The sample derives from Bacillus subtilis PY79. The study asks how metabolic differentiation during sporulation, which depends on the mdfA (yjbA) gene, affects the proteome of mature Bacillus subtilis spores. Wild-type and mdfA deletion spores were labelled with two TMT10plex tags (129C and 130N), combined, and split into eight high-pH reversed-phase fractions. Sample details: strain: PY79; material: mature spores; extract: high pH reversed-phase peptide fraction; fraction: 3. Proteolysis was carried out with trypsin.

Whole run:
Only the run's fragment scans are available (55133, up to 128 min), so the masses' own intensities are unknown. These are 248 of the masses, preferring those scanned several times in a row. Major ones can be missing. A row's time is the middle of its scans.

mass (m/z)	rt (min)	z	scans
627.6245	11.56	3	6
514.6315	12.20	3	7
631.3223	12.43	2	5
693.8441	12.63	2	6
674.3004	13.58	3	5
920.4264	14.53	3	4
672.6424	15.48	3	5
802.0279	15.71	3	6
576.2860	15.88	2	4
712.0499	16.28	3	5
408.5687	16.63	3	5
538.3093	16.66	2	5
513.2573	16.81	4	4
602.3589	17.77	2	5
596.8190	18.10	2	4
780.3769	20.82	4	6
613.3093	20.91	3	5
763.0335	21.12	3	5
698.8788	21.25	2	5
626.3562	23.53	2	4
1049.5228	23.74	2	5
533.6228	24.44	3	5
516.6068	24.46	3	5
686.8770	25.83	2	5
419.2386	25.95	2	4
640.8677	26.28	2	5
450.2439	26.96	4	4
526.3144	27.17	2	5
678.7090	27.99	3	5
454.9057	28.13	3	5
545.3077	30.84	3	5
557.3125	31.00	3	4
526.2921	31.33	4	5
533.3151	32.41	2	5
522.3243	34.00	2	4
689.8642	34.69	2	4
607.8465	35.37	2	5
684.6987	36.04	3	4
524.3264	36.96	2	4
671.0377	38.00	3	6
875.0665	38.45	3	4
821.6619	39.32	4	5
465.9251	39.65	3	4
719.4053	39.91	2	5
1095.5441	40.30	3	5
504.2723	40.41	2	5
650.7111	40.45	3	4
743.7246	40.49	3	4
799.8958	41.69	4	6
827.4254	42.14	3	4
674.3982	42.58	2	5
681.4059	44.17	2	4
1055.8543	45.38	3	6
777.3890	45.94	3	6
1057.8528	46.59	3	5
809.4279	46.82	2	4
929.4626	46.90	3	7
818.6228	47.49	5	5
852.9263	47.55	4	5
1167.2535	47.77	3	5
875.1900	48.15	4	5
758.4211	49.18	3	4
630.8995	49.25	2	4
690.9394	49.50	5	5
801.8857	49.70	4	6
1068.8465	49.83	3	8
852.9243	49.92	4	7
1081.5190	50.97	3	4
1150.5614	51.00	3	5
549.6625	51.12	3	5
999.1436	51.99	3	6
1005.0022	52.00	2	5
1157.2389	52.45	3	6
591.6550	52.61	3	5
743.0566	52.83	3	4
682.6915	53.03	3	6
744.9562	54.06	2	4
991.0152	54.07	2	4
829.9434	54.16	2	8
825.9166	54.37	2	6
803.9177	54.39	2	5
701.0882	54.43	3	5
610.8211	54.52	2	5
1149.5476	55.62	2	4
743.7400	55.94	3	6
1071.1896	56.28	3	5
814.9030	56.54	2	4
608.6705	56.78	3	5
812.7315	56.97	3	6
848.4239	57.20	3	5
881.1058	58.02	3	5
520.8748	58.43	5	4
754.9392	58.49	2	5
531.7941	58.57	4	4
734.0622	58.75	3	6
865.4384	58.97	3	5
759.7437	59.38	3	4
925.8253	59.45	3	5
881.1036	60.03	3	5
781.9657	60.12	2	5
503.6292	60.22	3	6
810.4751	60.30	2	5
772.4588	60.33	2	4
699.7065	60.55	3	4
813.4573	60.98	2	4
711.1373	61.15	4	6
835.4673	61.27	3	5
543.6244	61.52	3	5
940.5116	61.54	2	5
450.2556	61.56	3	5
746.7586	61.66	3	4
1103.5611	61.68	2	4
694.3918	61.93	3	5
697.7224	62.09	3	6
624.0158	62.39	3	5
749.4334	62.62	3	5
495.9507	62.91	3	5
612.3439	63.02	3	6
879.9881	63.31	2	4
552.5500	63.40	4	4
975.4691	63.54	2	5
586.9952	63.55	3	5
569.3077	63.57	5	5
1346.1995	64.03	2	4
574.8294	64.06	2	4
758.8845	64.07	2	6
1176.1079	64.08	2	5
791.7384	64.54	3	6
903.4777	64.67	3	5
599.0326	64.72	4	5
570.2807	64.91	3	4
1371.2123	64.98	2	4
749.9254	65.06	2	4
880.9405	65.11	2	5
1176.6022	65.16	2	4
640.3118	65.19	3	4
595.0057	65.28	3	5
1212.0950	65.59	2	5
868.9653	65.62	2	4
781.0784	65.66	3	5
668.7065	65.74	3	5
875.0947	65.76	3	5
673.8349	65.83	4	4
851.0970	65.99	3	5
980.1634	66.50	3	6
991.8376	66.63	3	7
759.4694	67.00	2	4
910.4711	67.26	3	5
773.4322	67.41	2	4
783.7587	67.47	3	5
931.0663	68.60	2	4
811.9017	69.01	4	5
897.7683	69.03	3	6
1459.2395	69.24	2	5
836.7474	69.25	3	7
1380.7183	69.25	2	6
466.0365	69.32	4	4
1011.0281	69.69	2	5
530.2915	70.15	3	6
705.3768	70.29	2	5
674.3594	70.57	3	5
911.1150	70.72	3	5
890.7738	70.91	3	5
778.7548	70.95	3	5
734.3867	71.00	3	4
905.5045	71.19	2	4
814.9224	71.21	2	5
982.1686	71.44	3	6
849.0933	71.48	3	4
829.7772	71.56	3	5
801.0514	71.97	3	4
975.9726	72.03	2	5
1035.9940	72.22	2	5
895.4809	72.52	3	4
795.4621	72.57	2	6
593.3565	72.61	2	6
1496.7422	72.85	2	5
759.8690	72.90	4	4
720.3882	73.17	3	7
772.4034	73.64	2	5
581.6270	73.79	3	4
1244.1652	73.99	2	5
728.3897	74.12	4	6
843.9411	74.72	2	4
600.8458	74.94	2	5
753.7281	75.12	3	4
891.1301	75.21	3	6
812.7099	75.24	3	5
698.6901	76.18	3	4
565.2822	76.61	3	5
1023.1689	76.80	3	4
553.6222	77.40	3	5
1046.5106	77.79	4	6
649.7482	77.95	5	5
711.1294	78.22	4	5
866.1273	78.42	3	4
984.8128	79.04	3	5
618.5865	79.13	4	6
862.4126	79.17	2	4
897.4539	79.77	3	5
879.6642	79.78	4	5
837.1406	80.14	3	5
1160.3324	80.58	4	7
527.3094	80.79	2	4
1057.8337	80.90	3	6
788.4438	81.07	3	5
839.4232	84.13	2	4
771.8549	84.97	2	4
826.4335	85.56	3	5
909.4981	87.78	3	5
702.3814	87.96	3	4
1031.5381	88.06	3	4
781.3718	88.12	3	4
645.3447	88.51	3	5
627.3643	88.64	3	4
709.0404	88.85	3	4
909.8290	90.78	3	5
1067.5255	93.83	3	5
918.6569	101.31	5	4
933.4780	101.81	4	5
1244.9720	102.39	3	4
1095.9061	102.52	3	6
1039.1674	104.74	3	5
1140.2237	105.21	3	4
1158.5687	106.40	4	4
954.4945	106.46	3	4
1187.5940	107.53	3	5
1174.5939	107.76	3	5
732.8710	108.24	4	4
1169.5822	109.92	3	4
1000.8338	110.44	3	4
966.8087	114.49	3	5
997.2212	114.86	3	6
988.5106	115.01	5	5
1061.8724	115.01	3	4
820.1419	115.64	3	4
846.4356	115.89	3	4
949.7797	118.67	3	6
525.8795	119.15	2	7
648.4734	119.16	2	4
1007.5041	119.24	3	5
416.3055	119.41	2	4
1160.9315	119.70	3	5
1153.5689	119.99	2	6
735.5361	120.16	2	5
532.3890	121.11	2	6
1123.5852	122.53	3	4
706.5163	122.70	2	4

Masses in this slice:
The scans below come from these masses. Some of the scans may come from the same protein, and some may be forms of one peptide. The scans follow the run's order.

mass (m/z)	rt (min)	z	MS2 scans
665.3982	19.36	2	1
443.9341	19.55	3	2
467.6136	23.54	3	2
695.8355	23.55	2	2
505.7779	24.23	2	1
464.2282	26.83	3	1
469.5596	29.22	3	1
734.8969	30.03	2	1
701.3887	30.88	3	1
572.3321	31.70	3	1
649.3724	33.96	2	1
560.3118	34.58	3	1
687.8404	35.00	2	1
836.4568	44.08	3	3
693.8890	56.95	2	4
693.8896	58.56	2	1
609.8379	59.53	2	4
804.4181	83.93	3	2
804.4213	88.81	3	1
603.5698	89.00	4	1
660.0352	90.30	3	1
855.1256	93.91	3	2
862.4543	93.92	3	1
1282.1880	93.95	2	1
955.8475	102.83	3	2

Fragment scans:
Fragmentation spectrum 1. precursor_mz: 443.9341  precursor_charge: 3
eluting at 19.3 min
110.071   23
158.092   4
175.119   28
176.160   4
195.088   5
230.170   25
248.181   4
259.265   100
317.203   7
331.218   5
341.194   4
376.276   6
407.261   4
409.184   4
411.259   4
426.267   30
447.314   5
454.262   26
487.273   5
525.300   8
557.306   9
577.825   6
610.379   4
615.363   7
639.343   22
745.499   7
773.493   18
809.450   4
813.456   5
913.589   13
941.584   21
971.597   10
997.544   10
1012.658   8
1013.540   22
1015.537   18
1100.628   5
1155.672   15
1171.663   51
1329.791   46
Fragment assignments:
175.119 → y1
557.306 → y5
773.493 → b3
941.584 → b5
1155.672 → b7
158.092 → y1-17
331.218 → a1
745.499 → a3
913.589 → a5
1329.791 → parent
230.170 → tag ion
Peptide call: (+229.16)-EGK(+229.16)PAVDR (99%)
From: Oligopeptidase PepF (pepF, O31605)

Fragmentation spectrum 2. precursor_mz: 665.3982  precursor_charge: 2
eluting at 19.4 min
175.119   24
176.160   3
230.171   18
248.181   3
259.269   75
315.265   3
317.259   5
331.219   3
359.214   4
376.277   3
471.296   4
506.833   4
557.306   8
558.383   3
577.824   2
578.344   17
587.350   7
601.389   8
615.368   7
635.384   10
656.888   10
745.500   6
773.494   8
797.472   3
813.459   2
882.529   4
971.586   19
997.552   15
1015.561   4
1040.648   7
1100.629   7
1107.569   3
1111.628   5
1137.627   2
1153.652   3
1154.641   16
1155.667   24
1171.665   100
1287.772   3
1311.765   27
The same neutral mass as scan 1, at another charge and at about the same time. Shared peaks include scan 1's b3, y1 and y5.
Fragment assignments:
175.119 → y1
557.306 → y5
971.586 → y7
359.214 → b1
773.494 → b3
471.296 → b5^2
1040.648 → b6
578.344 → b7^2
331.219 → a1
745.500 → a3
656.888 → parent-17^2
230.171 → tag ion
Peptide call: (+229.16)-EGK(+229.16)PAVDR (99%)
From: Oligopeptidase PepF (pepF, O31605)

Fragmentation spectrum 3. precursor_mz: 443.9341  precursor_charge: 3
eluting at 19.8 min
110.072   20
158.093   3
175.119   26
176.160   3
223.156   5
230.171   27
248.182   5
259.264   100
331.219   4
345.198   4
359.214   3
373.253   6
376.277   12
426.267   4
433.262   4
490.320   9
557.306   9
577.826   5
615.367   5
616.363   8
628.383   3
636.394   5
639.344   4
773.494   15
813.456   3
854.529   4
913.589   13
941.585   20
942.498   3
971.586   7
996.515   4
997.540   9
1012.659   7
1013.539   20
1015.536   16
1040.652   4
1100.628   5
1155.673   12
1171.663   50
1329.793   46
The same precursor as scan 1. Shared peaks include that scan's b3, b5, b7, y1 and y5.
Fragment assignments:
175.119 → y1
557.306 → y5
971.586 → y7
359.214 → b1
773.494 → b3
941.585 → b5
1040.652 → b6
1155.673 → b7
158.093 → y1-17
331.219 → a1
913.589 → a5
1012.659 → a6
1329.793 → parent
230.171 → tag ion
Peptide call: (+229.16)-EGK(+229.16)PAVDR (99%)
From: Oligopeptidase PepF (pepF, O31605)

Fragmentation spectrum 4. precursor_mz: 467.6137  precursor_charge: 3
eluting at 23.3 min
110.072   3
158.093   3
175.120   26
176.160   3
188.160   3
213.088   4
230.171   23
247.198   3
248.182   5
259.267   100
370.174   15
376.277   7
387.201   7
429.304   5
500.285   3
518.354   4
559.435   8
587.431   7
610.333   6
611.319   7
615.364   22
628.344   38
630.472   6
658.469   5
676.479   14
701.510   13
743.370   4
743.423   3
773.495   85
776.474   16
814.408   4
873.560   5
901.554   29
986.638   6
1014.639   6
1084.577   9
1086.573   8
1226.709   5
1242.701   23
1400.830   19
Fragment assignments:
175.120 → y1
387.201 → y3
500.285 → y4
628.344 → y5
743.370 → y6
814.408 → y7
587.431 → b1
658.469 → b2
773.495 → b3
901.554 → b4
1014.639 → b5
1226.709 → b7
158.093 → y1-17
370.174 → y3-17
610.333 → y5-18
611.319 → y5-17
559.435 → a1
630.472 → a2
873.560 → a4
986.638 → a5
1400.830 → parent
213.088 → int PD
230.171 → tag ion
Peptide call: (+229.16)-K(+229.16)AN(+0.98)QLPDR (99%)
From: Oligopeptidase PepF (pepF, O31605)

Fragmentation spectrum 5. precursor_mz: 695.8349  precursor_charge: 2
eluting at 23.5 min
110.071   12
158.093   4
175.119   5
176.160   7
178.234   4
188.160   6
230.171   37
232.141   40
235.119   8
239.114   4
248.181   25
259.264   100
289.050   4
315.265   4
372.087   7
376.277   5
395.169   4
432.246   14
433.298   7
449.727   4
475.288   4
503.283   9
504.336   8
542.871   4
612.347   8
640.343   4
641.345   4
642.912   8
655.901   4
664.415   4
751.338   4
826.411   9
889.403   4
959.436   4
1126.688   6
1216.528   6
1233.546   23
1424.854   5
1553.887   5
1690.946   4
Fragment assignments:
175.119 → y1
232.141 → y2
751.338 → y7
959.436 → y9
432.246 → b1
503.283 → b2
640.343 → b3
826.411 → b5
158.093 → y1-17
475.288 → a2
612.347 → a3
395.169 → int AHGE
110.071 → immonium H
230.171 → tag ion
Peptide call: (+229.16)-W(+15.99)AHGEAFDGR (90%)
From: Uncharacterized protein YjqC (yjqC, O34423)

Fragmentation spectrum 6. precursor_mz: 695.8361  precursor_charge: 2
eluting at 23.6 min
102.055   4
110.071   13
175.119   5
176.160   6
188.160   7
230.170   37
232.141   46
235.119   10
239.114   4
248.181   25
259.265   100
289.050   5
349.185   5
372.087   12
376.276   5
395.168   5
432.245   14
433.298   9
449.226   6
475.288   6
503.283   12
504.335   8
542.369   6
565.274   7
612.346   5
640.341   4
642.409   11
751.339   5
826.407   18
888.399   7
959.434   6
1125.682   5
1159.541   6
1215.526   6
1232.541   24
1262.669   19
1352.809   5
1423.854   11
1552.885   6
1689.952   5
Same precursor as scan 5 and at about the same time. Shared peaks include that scan's b1, b2, b3, b5, y1, y2, y7 and y9.
Fragment assignments:
175.119 → y1
232.141 → y2
565.274 → y5
751.339 → y7
888.399 → y8
959.434 → y9
432.245 → b1
503.283 → b2
640.341 → b3
826.407 → b5
449.226 → b6^2
1159.541 → b8
475.288 → a2
612.346 → a3
395.168 → int AHGE
102.055 → immonium E
110.071 → immonium H
230.170 → tag ion
Peptide call: (+229.16)-W(+15.99)AHGEAFDGR (90%)
From: Uncharacterized protein YjqC (yjqC, O34423)

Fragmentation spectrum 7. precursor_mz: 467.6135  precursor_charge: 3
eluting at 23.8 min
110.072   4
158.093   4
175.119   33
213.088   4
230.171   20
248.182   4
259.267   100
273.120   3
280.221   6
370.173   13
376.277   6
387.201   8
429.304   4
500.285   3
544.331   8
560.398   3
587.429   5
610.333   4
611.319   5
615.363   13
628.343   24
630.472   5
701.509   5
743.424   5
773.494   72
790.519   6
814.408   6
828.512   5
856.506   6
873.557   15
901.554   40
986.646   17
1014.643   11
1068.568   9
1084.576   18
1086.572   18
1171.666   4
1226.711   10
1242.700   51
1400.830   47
The same precursor as scan 4. Shared peaks include scan 4's b4, b5, b7, y1, y3, y4, y5 and y7.
Fragment assignments:
175.119 → y1
387.201 → y3
500.285 → y4
628.343 → y5
814.408 → y7
587.429 → b1
773.494 → b3
901.554 → b4
1014.643 → b5
1226.711 → b7
158.093 → y1-17
273.120 → y2-17
370.173 → y3-17
610.333 → y5-18
611.319 → y5-17
630.472 → a2
873.557 → a4
986.646 → a5
1400.830 → parent
230.171 → tag ion
Peptide call: (+229.16)-K(+229.16)AN(+0.98)QLPDR (99%)
From: Oligopeptidase PepF (pepF, O31605)

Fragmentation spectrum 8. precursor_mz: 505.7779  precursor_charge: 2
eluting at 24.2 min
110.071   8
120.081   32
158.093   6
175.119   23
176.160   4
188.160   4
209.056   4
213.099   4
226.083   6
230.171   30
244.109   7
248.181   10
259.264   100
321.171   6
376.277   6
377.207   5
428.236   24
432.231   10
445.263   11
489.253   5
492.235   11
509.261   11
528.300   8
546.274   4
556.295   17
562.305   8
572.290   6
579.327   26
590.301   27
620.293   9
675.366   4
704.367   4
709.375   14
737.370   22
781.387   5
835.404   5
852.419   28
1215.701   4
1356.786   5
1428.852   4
Fragment assignments:
175.119 → y1
579.327 → y5
432.231 → b2
489.253 → b3
590.301 → b4
737.370 → b5
158.093 → y1-17
562.305 → y5-17
572.290 → b4-18
709.375 → a5
120.081 → immonium F
230.171 → tag ion
Peptide call: (+229.16)-SDGTFVR (99%)
From: Putative sugar dehydratase/epimerase YfnG (yfnG, O06485)

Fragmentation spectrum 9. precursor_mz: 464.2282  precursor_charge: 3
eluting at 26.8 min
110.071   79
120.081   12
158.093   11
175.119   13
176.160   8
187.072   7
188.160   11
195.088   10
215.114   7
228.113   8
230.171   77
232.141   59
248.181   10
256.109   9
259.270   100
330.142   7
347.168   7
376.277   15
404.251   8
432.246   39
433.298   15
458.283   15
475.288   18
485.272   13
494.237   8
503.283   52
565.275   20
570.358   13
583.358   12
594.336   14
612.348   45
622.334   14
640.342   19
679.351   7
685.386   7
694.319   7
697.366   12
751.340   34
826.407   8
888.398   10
The same neutral mass as scan 6, in a different charge state, but 3 min later. Shared peaks include scan 6's b2, b3, b5, y1, y2, y5, y7 and y8.
Fragment assignments:
175.119 → y1
232.141 → y2
347.168 → y3
494.237 → y4
565.275 → y5
694.319 → y6
751.340 → y7
888.398 → y8
432.246 → b1
503.283 → b2
640.342 → b3
697.366 → b4
826.407 → b5
158.093 → y1-17
215.114 → y2-17
330.142 → y3-17
485.272 → b2-18
622.334 → b3-18
679.351 → b4-18
404.251 → a1
475.288 → a2
612.348 → a3
187.072 → int GE
195.088 → int HG
110.071 → immonium H
120.081 → immonium F
230.171 → tag ion
Peptide call: (+229.16)-W(+15.99)AHGEAFDGR (90%)
From: Uncharacterized protein YjqC (yjqC, O34423)

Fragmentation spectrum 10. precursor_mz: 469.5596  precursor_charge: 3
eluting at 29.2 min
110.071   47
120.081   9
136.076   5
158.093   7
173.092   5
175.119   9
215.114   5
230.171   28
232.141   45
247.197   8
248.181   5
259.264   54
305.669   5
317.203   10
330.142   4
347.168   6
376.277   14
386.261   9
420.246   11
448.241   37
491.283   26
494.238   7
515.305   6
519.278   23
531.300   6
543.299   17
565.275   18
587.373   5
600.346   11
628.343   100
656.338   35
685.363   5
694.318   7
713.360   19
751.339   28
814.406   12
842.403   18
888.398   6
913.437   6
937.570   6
Compared with scan 9, the neutral mass is about 15.99 Da heavier. The peaks in common include scan 9's y1, y2, y3, y4, y5, y6, y7 and y8. Moved by the same mass: that scan's b1 to 448.241, b2 to 519.278, b3 to 656.338, b4 to 713.360, b5 to 842.403.
Fragment assignments:
175.119 → y1
232.141 → y2
347.168 → y3
494.238 → y4
565.275 → y5
694.318 → y6
751.339 → y7
888.398 → y8
448.241 → b1
519.278 → b2
656.338 → b3
713.360 → b4
842.403 → b5
913.437 → b6
158.093 → y1-17
215.114 → y2-17
330.142 → y3-17
420.246 → a1
491.283 → a2
628.343 → a3
685.363 → a4
814.406 → a5
110.071 → immonium H
120.081 → immonium F
230.171 → tag ion
Peptide call: (+229.16)-W(+31.99)AHGEAFDGR (90%)
From: Uncharacterized protein YjqC (yjqC, O34423)

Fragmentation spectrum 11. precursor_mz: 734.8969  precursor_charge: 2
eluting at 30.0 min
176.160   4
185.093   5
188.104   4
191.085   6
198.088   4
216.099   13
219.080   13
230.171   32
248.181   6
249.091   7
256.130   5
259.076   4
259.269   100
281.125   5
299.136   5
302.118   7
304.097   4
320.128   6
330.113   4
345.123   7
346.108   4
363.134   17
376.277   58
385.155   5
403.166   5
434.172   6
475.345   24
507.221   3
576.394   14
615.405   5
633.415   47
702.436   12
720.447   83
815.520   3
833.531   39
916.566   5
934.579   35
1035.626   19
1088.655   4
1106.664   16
Fragment assignments:
376.277 → y1
475.345 → y2
576.394 → y3
633.415 → y4
720.447 → y5
833.531 → y6
934.579 → y7
1035.626 → y8
1106.664 → y9
216.099 → b2
363.134 → b3
434.172 → b4
615.405 → y4-18
702.436 → y5-18
815.520 → y6-18
916.566 → y7-18
1088.655 → y9-18
198.088 → b2-18
299.136 → b3-64
345.123 → b3-18
346.108 → b3-17
188.104 → a2
191.085 → int M(+15.99)A-28
219.080 → int M(+15.99)A
249.091 → int TM(+15.99)
302.118 → int TM(+15.99)A-18
320.128 → int TM(+15.99)A
230.171 → tag ion
Peptide call: NTM(+15.99)ATTLSGTVK(+229.16) (99%)
From: Oligopeptidase PepF (pepF, O31605)

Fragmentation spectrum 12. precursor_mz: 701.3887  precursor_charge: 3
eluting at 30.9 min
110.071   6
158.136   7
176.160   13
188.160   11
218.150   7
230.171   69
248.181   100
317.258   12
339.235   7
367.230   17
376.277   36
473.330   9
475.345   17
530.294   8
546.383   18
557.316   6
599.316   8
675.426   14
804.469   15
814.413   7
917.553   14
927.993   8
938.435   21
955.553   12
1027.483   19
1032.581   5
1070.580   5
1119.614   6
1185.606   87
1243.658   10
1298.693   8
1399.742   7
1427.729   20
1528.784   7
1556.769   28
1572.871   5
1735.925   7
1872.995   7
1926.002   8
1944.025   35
Fragment assignments:
376.277 → y1
473.330 → y2
367.230 → y4^2
1298.693 → b8
230.171 → tag ion
Peptide call: (+229.16)-GMK(+229.16)TGDYSAM(+15.99)IPK(+229.16) (40%)
From: ERCC4 domain-containing protein (QL281_13145, A0AAQ3IDD3), if the peptide is right

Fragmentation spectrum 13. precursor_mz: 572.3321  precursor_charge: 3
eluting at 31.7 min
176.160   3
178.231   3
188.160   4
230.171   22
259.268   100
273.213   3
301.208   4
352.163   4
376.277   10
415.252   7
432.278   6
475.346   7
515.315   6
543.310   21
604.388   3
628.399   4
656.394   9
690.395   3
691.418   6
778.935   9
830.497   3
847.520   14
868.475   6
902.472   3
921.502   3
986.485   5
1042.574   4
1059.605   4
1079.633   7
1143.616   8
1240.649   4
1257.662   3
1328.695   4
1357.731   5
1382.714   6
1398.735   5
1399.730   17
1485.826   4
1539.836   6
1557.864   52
Fragment assignments:
376.277 → y1
475.346 → y2
604.388 → y3
691.418 → y4
847.520 → y5
1059.605 → y7
301.208 → b1
415.252 → b2
543.310 → b3
656.394 → b4
868.475 → b6
1240.649 → b9
830.497 → y5-17
1042.574 → y7-17
273.213 → a1
515.315 → a3
628.399 → a4
230.171 → tag ion
Peptide call: (+229.16)-ANQLPDRSEVK(+229.16) (99%)
From: Oligopeptidase PepF (pepF, O31605)

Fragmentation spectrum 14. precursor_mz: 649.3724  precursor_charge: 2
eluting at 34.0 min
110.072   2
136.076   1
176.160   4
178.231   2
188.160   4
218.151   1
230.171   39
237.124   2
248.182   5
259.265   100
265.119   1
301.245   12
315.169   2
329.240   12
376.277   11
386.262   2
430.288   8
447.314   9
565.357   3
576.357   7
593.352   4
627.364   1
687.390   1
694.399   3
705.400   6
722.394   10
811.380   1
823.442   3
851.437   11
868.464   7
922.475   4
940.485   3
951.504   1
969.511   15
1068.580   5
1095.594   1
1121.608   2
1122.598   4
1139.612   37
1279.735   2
Fragment assignments:
376.277 → y1
447.314 → y2
576.357 → y3
705.400 → y4
868.464 → y5
969.511 → y6
329.240 → b1
430.288 → b2
593.352 → b3
722.394 → b4
851.437 → b5
922.475 → b6
687.390 → y4-18
951.504 → y6-18
301.245 → a1
565.357 → a3
694.399 → a4
823.442 → a5
136.076 → immonium Y
230.171 → tag ion
Peptide call: (+229.16)-VTYEEAK(+229.16) (99%)
From: Oligopeptidase PepF (pepF, O31605)

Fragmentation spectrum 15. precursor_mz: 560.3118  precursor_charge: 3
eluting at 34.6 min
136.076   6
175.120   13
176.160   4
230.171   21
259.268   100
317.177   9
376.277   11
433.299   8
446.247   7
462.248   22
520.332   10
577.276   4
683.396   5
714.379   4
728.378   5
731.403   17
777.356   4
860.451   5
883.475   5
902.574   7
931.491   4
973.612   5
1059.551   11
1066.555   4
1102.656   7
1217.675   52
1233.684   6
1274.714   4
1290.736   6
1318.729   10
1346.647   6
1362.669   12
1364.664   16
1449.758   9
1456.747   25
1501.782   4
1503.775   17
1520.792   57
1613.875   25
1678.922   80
Fragment assignments:
175.120 → y1
462.248 → y3
577.276 → y4
777.356 → y6
1233.684 → y8
446.247 → b2
902.574 → b4
973.612 → b5
1102.656 → b6
1217.675 → b7
1318.729 → b8
1290.736 → a8
1678.922 → parent
230.171 → tag ion
Peptide call: (+229.16)-SEVK(+229.16)AEDTWR (99%)
From: Oligopeptidase PepF (pepF, O31605)

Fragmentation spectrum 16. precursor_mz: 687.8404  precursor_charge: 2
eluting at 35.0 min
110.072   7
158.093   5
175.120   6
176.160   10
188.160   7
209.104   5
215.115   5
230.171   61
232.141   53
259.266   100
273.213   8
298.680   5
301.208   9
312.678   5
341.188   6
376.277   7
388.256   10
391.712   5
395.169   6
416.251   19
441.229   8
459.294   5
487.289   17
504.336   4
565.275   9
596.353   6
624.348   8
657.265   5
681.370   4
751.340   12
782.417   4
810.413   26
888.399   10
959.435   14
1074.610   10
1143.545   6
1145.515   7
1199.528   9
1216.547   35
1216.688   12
Against scan 5, this peptide measures about 15.99 Da lighter. Shared peaks include scan 5's y1, y2, y7 and y9. Moved by the same mass: scan 5's b1 to 416.251, b2 to 487.289, b3 to 624.348, b5 to 810.413.
Fragment assignments:
175.120 → y1
232.141 → y2
565.275 → y5
751.340 → y7
888.399 → y8
959.435 → y9
416.251 → b1
487.289 → b2
624.348 → b3
681.370 → b4
810.413 → b5
441.229 → b6^2
1143.545 → b8
158.093 → y1-17
215.115 → y2-17
388.256 → a1
459.294 → a2
596.353 → a3
782.417 → a5
209.104 → int AH
395.169 → int AHGE
110.072 → immonium H
230.171 → tag ion
Peptide call: (+229.16)-WAHGEAFDGR (99%)
From: Uncharacterized protein YjqC (yjqC, O34423)

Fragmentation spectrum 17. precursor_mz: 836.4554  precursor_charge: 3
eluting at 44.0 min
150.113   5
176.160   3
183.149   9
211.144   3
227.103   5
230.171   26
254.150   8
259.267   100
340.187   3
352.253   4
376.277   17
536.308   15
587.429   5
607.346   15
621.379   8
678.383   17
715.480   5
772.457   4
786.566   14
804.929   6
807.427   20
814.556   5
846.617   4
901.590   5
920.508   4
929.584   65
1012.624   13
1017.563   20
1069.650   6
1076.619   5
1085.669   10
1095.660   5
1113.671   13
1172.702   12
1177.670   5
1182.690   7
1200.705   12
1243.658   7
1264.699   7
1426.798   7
Fragment assignments:
376.277 → y1
536.308 → y2
607.346 → y3
678.383 → y4
807.427 → y5
920.508 → y6
1017.563 → y7
1243.658 → y9
587.429 → b1
814.556 → b4
929.584 → b5
1076.619 → b6
1177.670 → b7
1264.699 → b8
1012.624 → b6-64
1113.671 → b7-64
1200.705 → b8-64
1426.798 → b10-64
786.566 → a4
901.590 → a5
183.149 → int PI-28
211.144 → int PI
227.103 → int PE
340.187 → int EPI
230.171 → tag ion
Peptide call: (+229.16)-K(+229.16)AGVDM(+15.99)TSPEPIEAAC(+57.02)K(+229.16) (99%)
From: Oligopeptidase PepF (pepF, O31605)

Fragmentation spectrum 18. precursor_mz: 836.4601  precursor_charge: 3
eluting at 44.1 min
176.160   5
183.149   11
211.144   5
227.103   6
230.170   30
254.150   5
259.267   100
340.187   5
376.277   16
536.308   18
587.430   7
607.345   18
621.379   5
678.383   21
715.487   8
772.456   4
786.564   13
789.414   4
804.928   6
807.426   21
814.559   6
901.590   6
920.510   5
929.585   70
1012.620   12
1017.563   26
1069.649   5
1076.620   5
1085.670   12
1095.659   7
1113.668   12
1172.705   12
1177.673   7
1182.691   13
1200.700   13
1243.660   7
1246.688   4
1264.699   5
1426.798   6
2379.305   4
The same precursor as scan 17 and at about the same time. Recurring here: that scan's y1, y2, y3, y4, y5, y6, y7 and y9.
Fragment assignments:
376.277 → y1
536.308 → y2
607.345 → y3
678.383 → y4
807.426 → y5
920.510 → y6
1017.563 → y7
1243.660 → y9
587.430 → b1
715.487 → b3
814.559 → b4
929.585 → b5
1076.620 → b6
1177.673 → b7
1264.699 → b8
789.414 → y5-18
1012.620 → b6-64
1113.668 → b7-64
1200.700 → b8-64
1246.688 → b8-18
1426.798 → b10-64
786.564 → a4
901.590 → a5
183.149 → int PI-28
211.144 → int PI
227.103 → int PE
340.187 → int EPI
230.170 → tag ion
Peptide call: (+229.16)-K(+229.16)AGVDM(+15.99)TSPEPIEAAC(+57.02)K(+229.16) (90%)
From: Oligopeptidase PepF (pepF, O31605)

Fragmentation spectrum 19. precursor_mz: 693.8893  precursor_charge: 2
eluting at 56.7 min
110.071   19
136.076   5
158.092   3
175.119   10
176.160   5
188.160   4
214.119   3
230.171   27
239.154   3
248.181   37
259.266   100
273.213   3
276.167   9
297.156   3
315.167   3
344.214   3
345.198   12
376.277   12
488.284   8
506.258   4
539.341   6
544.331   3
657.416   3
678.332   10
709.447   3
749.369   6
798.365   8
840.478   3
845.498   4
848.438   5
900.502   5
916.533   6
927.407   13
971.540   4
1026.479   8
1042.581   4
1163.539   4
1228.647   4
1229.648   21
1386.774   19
Fragment assignments:
376.277 → y1
539.341 → y2
709.447 → y4
971.540 → y6
1042.581 → y7
345.198 → b1
678.332 → b4
749.369 → b5
848.438 → b6
1386.774 → parent
136.076 → immonium Y
230.171 → tag ion
Peptide call: (+229.16)-N(+0.98)AFDAVYK(+229.16) (99%)
From: Oligopeptidase PepF (pepF, O31605)

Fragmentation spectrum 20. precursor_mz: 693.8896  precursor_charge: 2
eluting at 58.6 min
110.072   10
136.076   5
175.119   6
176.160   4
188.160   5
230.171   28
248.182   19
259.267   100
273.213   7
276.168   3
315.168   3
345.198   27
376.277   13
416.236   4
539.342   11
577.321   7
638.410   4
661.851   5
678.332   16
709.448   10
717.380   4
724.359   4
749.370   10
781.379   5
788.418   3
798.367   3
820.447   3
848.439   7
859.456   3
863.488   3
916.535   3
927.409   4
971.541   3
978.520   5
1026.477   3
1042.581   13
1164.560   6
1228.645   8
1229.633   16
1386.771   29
The same precursor as scan 19, but 2 min later. Recurring here: scan 19's b4, b5, b6, y1, y2, y4, y6 and y7.
Fragment assignments:
376.277 → y1
539.342 → y2
638.410 → y3
709.448 → y4
971.541 → y6
1042.581 → y7
345.198 → b1
416.236 → b2
678.332 → b4
749.370 → b5
848.439 → b6
820.447 → a6
1386.771 → parent
136.076 → immonium Y
230.171 → tag ion
Peptide call: (+229.16)-N(+0.98)AFDAVYK(+229.16) (99%)
From: Oligopeptidase PepF (pepF, O31605)

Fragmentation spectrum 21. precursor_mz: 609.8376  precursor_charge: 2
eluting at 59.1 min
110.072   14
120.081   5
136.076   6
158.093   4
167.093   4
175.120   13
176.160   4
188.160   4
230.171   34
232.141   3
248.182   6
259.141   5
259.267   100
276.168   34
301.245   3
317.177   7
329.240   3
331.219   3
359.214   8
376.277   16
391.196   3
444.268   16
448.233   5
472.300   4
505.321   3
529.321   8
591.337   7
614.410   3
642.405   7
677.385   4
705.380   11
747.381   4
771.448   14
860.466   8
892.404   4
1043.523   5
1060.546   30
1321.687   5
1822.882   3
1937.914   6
Fragment assignments:
175.120 → y1
448.233 → y3
747.381 → y6
860.466 → y7
359.214 → b1
472.300 → b2
529.321 → b3
642.405 → b4
771.448 → b5
158.093 → y1-17
331.219 → a1
614.410 → a4
230.171 → tag ion
Peptide call: (+229.16)-EIGLEWSR (99%)
From: Oligopeptidase PepF (pepF, O31605)

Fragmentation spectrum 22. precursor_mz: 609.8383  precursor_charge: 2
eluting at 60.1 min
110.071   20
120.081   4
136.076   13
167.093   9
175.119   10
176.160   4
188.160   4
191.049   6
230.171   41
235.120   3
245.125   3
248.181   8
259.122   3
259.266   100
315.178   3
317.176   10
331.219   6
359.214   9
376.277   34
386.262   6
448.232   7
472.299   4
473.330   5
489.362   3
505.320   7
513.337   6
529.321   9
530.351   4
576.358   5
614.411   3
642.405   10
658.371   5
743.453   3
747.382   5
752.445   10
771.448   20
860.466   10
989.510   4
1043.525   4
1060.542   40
The same precursor as scan 21. Recurring here: scan 21's b2, b3, b4, b5, y1, y3, y6 and y7.
Fragment assignments:
175.119 → y1
448.232 → y3
747.382 → y6
860.466 → y7
359.214 → b1
472.299 → b2
529.321 → b3
642.405 → b4
771.448 → b5
245.125 → y2-17
331.219 → a1
614.411 → a4
743.453 → a5
230.171 → tag ion
Peptide call: (+229.16)-EIGLEWSR (99%)
From: Oligopeptidase PepF (pepF, O31605)

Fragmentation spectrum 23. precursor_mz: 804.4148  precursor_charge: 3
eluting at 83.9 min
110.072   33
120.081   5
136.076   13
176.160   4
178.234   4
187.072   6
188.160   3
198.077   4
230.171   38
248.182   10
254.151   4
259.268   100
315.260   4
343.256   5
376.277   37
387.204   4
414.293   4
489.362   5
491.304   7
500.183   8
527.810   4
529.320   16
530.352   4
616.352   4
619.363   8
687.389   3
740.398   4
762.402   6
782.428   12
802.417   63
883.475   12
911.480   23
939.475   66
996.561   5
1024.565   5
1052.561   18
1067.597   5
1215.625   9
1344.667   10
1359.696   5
Fragment assignments:
376.277 → y1
491.304 → y2
619.363 → y3
782.428 → y4
883.475 → y5
996.561 → y6
1067.597 → y7
1359.696 → y9
343.256 → b1
414.293 → b2
529.320 → b3
616.352 → b4
687.389 → b5
802.417 → b6
939.475 → b7
1052.561 → b8
1215.625 → b9
1344.667 → b10
315.260 → a1
911.480 → a7
1024.565 → a8
187.072 → int AD
110.072 → immonium H
136.076 → immonium Y
230.171 → tag ion
Peptide call: (+229.16)-LADSADHLYEALTYQDK(+229.16) (90%)
From: Oligopeptidase PepF (pepF, O31605)

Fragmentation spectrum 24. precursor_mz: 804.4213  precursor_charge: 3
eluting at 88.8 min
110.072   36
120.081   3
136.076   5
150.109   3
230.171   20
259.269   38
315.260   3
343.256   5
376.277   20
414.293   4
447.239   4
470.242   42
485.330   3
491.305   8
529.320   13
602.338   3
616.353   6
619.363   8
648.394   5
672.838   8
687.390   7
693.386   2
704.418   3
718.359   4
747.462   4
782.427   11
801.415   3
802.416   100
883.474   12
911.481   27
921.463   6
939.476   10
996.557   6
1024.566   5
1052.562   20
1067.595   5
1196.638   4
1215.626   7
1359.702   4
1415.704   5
Same precursor as scan 23, but 5 min later. Recurring here: scan 23's y1, y2, y3, y4, y5, y6, y7 and y9.
Fragment assignments:
376.277 → y1
491.305 → y2
619.363 → y3
782.427 → y4
883.474 → y5
996.557 → y6
1067.595 → y7
1196.638 → y8
1359.702 → y9
343.256 → b1
414.293 → b2
529.320 → b3
616.353 → b4
687.390 → b5
802.416 → b6
939.476 → b7
470.242 → b7^2
1052.562 → b8
1215.626 → b9
672.838 → b10^2
1415.704 → b11
602.338 → y3-17
921.463 → b7-18
315.260 → a1
911.481 → a7
1024.566 → a8
110.072 → immonium H
136.076 → immonium Y
230.171 → tag ion
Peptide call: (+229.16)-LADSADHLYEALTYQDK(+229.16) (99%)
From: Oligopeptidase PepF (pepF, O31605)

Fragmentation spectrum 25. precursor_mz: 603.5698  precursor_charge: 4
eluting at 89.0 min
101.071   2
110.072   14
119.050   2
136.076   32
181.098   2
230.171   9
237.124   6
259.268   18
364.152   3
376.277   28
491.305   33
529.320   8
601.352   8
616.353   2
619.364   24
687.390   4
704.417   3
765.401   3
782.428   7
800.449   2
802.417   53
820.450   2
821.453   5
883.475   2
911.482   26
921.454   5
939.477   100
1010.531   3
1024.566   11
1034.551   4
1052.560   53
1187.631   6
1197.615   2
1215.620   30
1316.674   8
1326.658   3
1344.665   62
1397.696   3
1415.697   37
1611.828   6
Same neutral mass as scan 24, in a different charge state and at about the same time. Recurring here: scan 24's b8, b9, b11, y1, y2, y3, y4 and y5.
Fragment assignments:
376.277 → y1
491.305 → y2
619.364 → y3
782.428 → y4
883.475 → y5
529.320 → b3
616.353 → b4
687.390 → b5
802.417 → b6
939.477 → b7
1052.560 → b8
1215.620 → b9
1344.665 → b10
1415.697 → b11
601.352 → y3-18
765.401 → y4-17
1034.551 → b8-18
1197.615 → b9-18
1326.658 → b10-18
1397.696 → b11-18
1611.828 → b13-18
911.482 → a7
1024.566 → a8
1187.631 → a9
1316.674 → a10
364.152 → int YEA
101.071 → immonium Q
110.072 → immonium H
136.076 → immonium Y
230.171 → tag ion
Peptide call: (+229.16)-LADSADHLYEALTYQDK(+229.16) (99%)
From: Oligopeptidase PepF (pepF, O31605)

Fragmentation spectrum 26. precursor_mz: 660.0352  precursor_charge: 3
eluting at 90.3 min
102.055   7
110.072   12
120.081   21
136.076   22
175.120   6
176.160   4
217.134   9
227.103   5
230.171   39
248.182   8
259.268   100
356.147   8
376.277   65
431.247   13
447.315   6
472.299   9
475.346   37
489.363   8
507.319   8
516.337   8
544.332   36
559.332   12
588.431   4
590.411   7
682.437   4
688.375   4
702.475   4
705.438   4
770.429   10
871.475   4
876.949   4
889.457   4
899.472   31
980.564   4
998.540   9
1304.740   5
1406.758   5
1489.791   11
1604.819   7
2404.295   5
Fragment assignments:
376.277 → y1
475.346 → y2
588.431 → y3
702.475 → y4
980.564 → y6
431.247 → b2
544.332 → b3
770.429 → b5
899.472 → b6
998.540 → b7
516.337 → a3
871.475 → a6
227.103 → int PE
356.147 → int PEE
102.055 → immonium E
136.076 → immonium Y
230.171 → tag ion
Peptide call: (+229.16)-NSIPEEVYDNLVK(+229.16) (99%)
From: Oligopeptidase PepF (pepF, O31605)

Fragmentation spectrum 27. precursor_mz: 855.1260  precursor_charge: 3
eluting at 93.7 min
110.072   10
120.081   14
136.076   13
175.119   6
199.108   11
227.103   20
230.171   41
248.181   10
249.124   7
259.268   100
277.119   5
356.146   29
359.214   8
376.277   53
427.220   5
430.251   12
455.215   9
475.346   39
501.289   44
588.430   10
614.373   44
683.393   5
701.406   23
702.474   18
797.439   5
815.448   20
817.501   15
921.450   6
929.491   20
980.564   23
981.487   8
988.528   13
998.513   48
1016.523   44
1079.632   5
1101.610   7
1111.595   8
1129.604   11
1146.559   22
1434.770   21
Compared with scan 26, this peptide measures about 585.27 Da heavier. Shared peaks include that scan's y1, y2, y3, y4 and y6. Shifted by that mass: that scan's b2 to 1016.523 (b8 here), b3 to 1129.604 (b9 here).
Fragment assignments:
376.277 → y1
475.346 → y2
588.430 → y3
702.474 → y4
817.501 → y5
980.564 → y6
1079.632 → y7
1434.770 → y10
359.214 → b1
430.251 → b2
501.289 → b3
614.373 → b4
701.406 → b5
815.448 → b6
929.491 → b7
1016.523 → b8
1129.604 → b9
683.393 → b5-18
797.439 → b6-18
998.513 → b8-18
1111.595 → b9-18
988.528 → a8
1101.610 → a9
199.108 → int PE-28
227.103 → int PE
356.146 → int PEE
427.220 → int SIPE
455.215 → int PEEV
136.076 → immonium Y
230.171 → tag ion
Peptide call: (+229.16)-EAALSNNSIPEEVYDNLVK(+229.16) (99%)
From: Oligopeptidase PepF (pepF, O31605)

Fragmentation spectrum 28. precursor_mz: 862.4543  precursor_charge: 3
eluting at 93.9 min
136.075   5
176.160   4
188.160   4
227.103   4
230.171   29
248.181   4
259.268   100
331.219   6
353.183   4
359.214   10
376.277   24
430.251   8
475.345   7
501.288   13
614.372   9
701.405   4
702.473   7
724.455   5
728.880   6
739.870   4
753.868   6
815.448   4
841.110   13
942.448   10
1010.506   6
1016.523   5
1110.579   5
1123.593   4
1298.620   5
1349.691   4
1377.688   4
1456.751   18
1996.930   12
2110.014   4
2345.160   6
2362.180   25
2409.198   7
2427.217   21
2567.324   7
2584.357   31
Relative to scan 27, the neutral mass is about 21.98 Da heavier. Shared peaks include scan 27's b3, b4, b5, b6, b8, y1, y2 and y4. Shifted by that mass: that scan's y10 to 1456.751.
Fragment assignments:
376.277 → y1
475.345 → y2
702.473 → y4
1456.751 → y10
728.880 → y10^2
359.214 → b1
430.251 → b2
501.288 → b3
614.372 → b4
701.405 → b5
815.448 → b6
1016.523 → b8
331.219 → a1
136.075 → immonium Y
230.171 → tag ion
Peptide call: (+229.16)-EAALSNNSIPEEVYDNLVK(+229.16), carrying a sodium ion in place of a proton (+21.982 Da) at an undetermined site (90%)
From: Oligopeptidase PepF (pepF, O31605)

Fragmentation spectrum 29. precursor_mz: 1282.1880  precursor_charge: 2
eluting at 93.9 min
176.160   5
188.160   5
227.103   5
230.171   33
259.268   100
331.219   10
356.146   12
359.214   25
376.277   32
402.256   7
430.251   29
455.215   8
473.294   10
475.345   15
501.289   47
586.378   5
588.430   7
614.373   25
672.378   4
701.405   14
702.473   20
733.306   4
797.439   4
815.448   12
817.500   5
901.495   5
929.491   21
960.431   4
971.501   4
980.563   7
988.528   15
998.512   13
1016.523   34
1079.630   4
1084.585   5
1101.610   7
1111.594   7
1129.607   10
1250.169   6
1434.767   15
Same neutral mass as scan 27, in a different charge state and at about the same time. Shared peaks include scan 27's y1, y2, y3, y4, y5, y6, y7 and y10.
Fragment assignments:
376.277 → y1
475.345 → y2
588.430 → y3
702.473 → y4
817.500 → y5
980.563 → y6
1079.630 → y7
1434.767 → y10
359.214 → b1
430.251 → b2
501.289 → b3
614.373 → b4
701.405 → b5
815.448 → b6
929.491 → b7
1016.523 → b8
1129.607 → b9
797.439 → b6-18
998.512 → b8-18
1111.594 → b9-18
331.219 → a1
402.256 → a2
473.294 → a3
586.378 → a4
901.495 → a7
988.528 → a8
1101.610 → a9
227.103 → int PE
356.146 → int PEE
455.215 → int PEEV
733.306 → int PEEVYD
230.171 → tag ion
Peptide call: (+229.16)-EAALSNNSIPEEVYDNLVK(+229.16) (99%)
From: Oligopeptidase PepF (pepF, O31605)

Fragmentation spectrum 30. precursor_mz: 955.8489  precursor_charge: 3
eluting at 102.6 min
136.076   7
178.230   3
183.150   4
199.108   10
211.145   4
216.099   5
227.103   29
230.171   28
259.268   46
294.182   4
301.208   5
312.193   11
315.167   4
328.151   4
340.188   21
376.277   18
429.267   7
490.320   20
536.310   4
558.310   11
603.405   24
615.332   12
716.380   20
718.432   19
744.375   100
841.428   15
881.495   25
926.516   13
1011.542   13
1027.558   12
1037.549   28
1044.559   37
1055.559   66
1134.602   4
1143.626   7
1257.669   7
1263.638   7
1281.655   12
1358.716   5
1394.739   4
Fragment assignments:
376.277 → y1
490.320 → y2
603.405 → y3
718.432 → y4
881.495 → y5
1044.559 → y6
1143.626 → y7
1257.669 → y8
1358.716 → y9
301.208 → b1
429.267 → b2
558.310 → b3
615.332 → b4
744.375 → b5
841.428 → b6
1055.559 → b8
1281.655 → b10
1394.739 → b11
1037.549 → b8-18
1134.602 → b9-18
1263.638 → b10-18
716.380 → a5
1027.558 → a8
183.150 → int PL-28
199.108 → int TP
211.145 → int PL
216.099 → int TN
227.103 → int EP
294.182 → int PLT-18
312.193 → int PLT
315.167 → int TNV
328.151 → int TPE
340.188 → int EPL
136.076 → immonium Y
230.171 → tag ion
Peptide call: (+229.16)-AQEGEPLTPELLTNVYYDLNK(+229.16) (99%)
From: Oligopeptidase PepF (pepF, O31605)

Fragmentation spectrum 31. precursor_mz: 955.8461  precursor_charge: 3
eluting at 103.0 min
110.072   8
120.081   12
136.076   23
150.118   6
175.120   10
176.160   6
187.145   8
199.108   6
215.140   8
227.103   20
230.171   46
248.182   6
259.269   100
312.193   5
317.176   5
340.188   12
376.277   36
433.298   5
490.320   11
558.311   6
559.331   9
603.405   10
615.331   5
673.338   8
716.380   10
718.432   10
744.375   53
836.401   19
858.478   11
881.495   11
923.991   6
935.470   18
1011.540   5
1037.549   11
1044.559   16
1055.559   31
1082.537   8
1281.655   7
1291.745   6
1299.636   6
The same precursor as scan 30 and at about the same time. The peaks in common include scan 30's b8, b10, y1, y2, y3, y4, y5 and y6.
Fragment assignments:
376.277 → y1
490.320 → y2
603.405 → y3
718.432 → y4
881.495 → y5
1044.559 → y6
558.311 → b3
615.331 → b4
744.375 → b5
1055.559 → b8
1281.655 → b10
1037.549 → b8-18
716.380 → a5
312.193 → int PLT
340.188 → int EPL
136.076 → immonium Y
230.171 → tag ion
Peptide call: (+229.16)-AQEGEPLTPELLTNVYYDLNK(+229.16) (99%)
From: Oligopeptidase PepF (pepF, O31605)

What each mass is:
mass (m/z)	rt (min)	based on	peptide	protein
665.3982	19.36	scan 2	(+229.16)-EGK(+229.16)PAVDR	pepF
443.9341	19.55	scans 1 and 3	(+229.16)-EGK(+229.16)PAVDR	pepF
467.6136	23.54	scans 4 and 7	(+229.16)-K(+229.16)AN(+0.98)QLPDR	pepF
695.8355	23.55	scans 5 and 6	(+229.16)-W(+15.99)AHGEAFDGR	yjqC
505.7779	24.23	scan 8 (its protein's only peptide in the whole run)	(+229.16)-SDGTFVR	yfnG (rests on one peptide)
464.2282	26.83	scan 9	(+229.16)-W(+15.99)AHGEAFDGR	yjqC
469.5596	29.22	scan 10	(+229.16)-W(+31.99)AHGEAFDGR	yjqC
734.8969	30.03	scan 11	NTM(+15.99)ATTLSGTVK(+229.16)	pepF
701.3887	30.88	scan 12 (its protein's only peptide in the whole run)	(+229.16)-GMK(+229.16)TGDYSAM(+15.99)IPK(+229.16) (only a guess)	ERCC4 domain-containing protein (A0AAQ3IDD3), if the peptide is right (rests on one peptide)
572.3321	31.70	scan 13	(+229.16)-ANQLPDRSEVK(+229.16)	pepF
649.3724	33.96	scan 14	(+229.16)-VTYEEAK(+229.16)	pepF
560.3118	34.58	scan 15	(+229.16)-SEVK(+229.16)AEDTWR	pepF
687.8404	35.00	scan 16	(+229.16)-WAHGEAFDGR	yjqC
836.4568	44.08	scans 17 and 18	(+229.16)-K(+229.16)AGVDM(+15.99)TSPEPIEAAC(+57.02)K(+229.16)	pepF
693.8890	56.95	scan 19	(+229.16)-N(+0.98)AFDAVYK(+229.16)	pepF
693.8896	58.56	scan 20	(+229.16)-N(+0.98)AFDAVYK(+229.16)	pepF
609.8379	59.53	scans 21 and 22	(+229.16)-EIGLEWSR	pepF
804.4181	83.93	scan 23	(+229.16)-LADSADHLYEALTYQDK(+229.16)	pepF
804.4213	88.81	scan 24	(+229.16)-LADSADHLYEALTYQDK(+229.16)	pepF
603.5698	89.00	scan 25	(+229.16)-LADSADHLYEALTYQDK(+229.16)	pepF
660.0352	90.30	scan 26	(+229.16)-NSIPEEVYDNLVK(+229.16)	pepF
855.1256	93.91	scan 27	(+229.16)-EAALSNNSIPEEVYDNLVK(+229.16)	pepF
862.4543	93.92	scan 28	(+229.16)-EAALSNNSIPEEVYDNLVK(+229.16) plus a sodium ion in place of a proton (+21.982 Da), site not determined	pepF
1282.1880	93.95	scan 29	(+229.16)-EAALSNNSIPEEVYDNLVK(+229.16)	pepF
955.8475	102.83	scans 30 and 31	(+229.16)-AQEGEPLTPELLTNVYYDLNK(+229.16)	pepF

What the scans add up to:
- Scans 1, 2, 3, 4, 7, 11, 13, 14, 15, 17, 18, 19, 20, 21, 22, 23, 24, 25, 26, 27, 28, 29, 30 and 31: 13 peptides of Oligopeptidase PepF (pepF, O31605). These scans cover residues 67-84, 116-132, 282-289, 296-307, 323-341, 383-389, 540-560, 572-579, 609-616 and 635-651 of its 670 residues.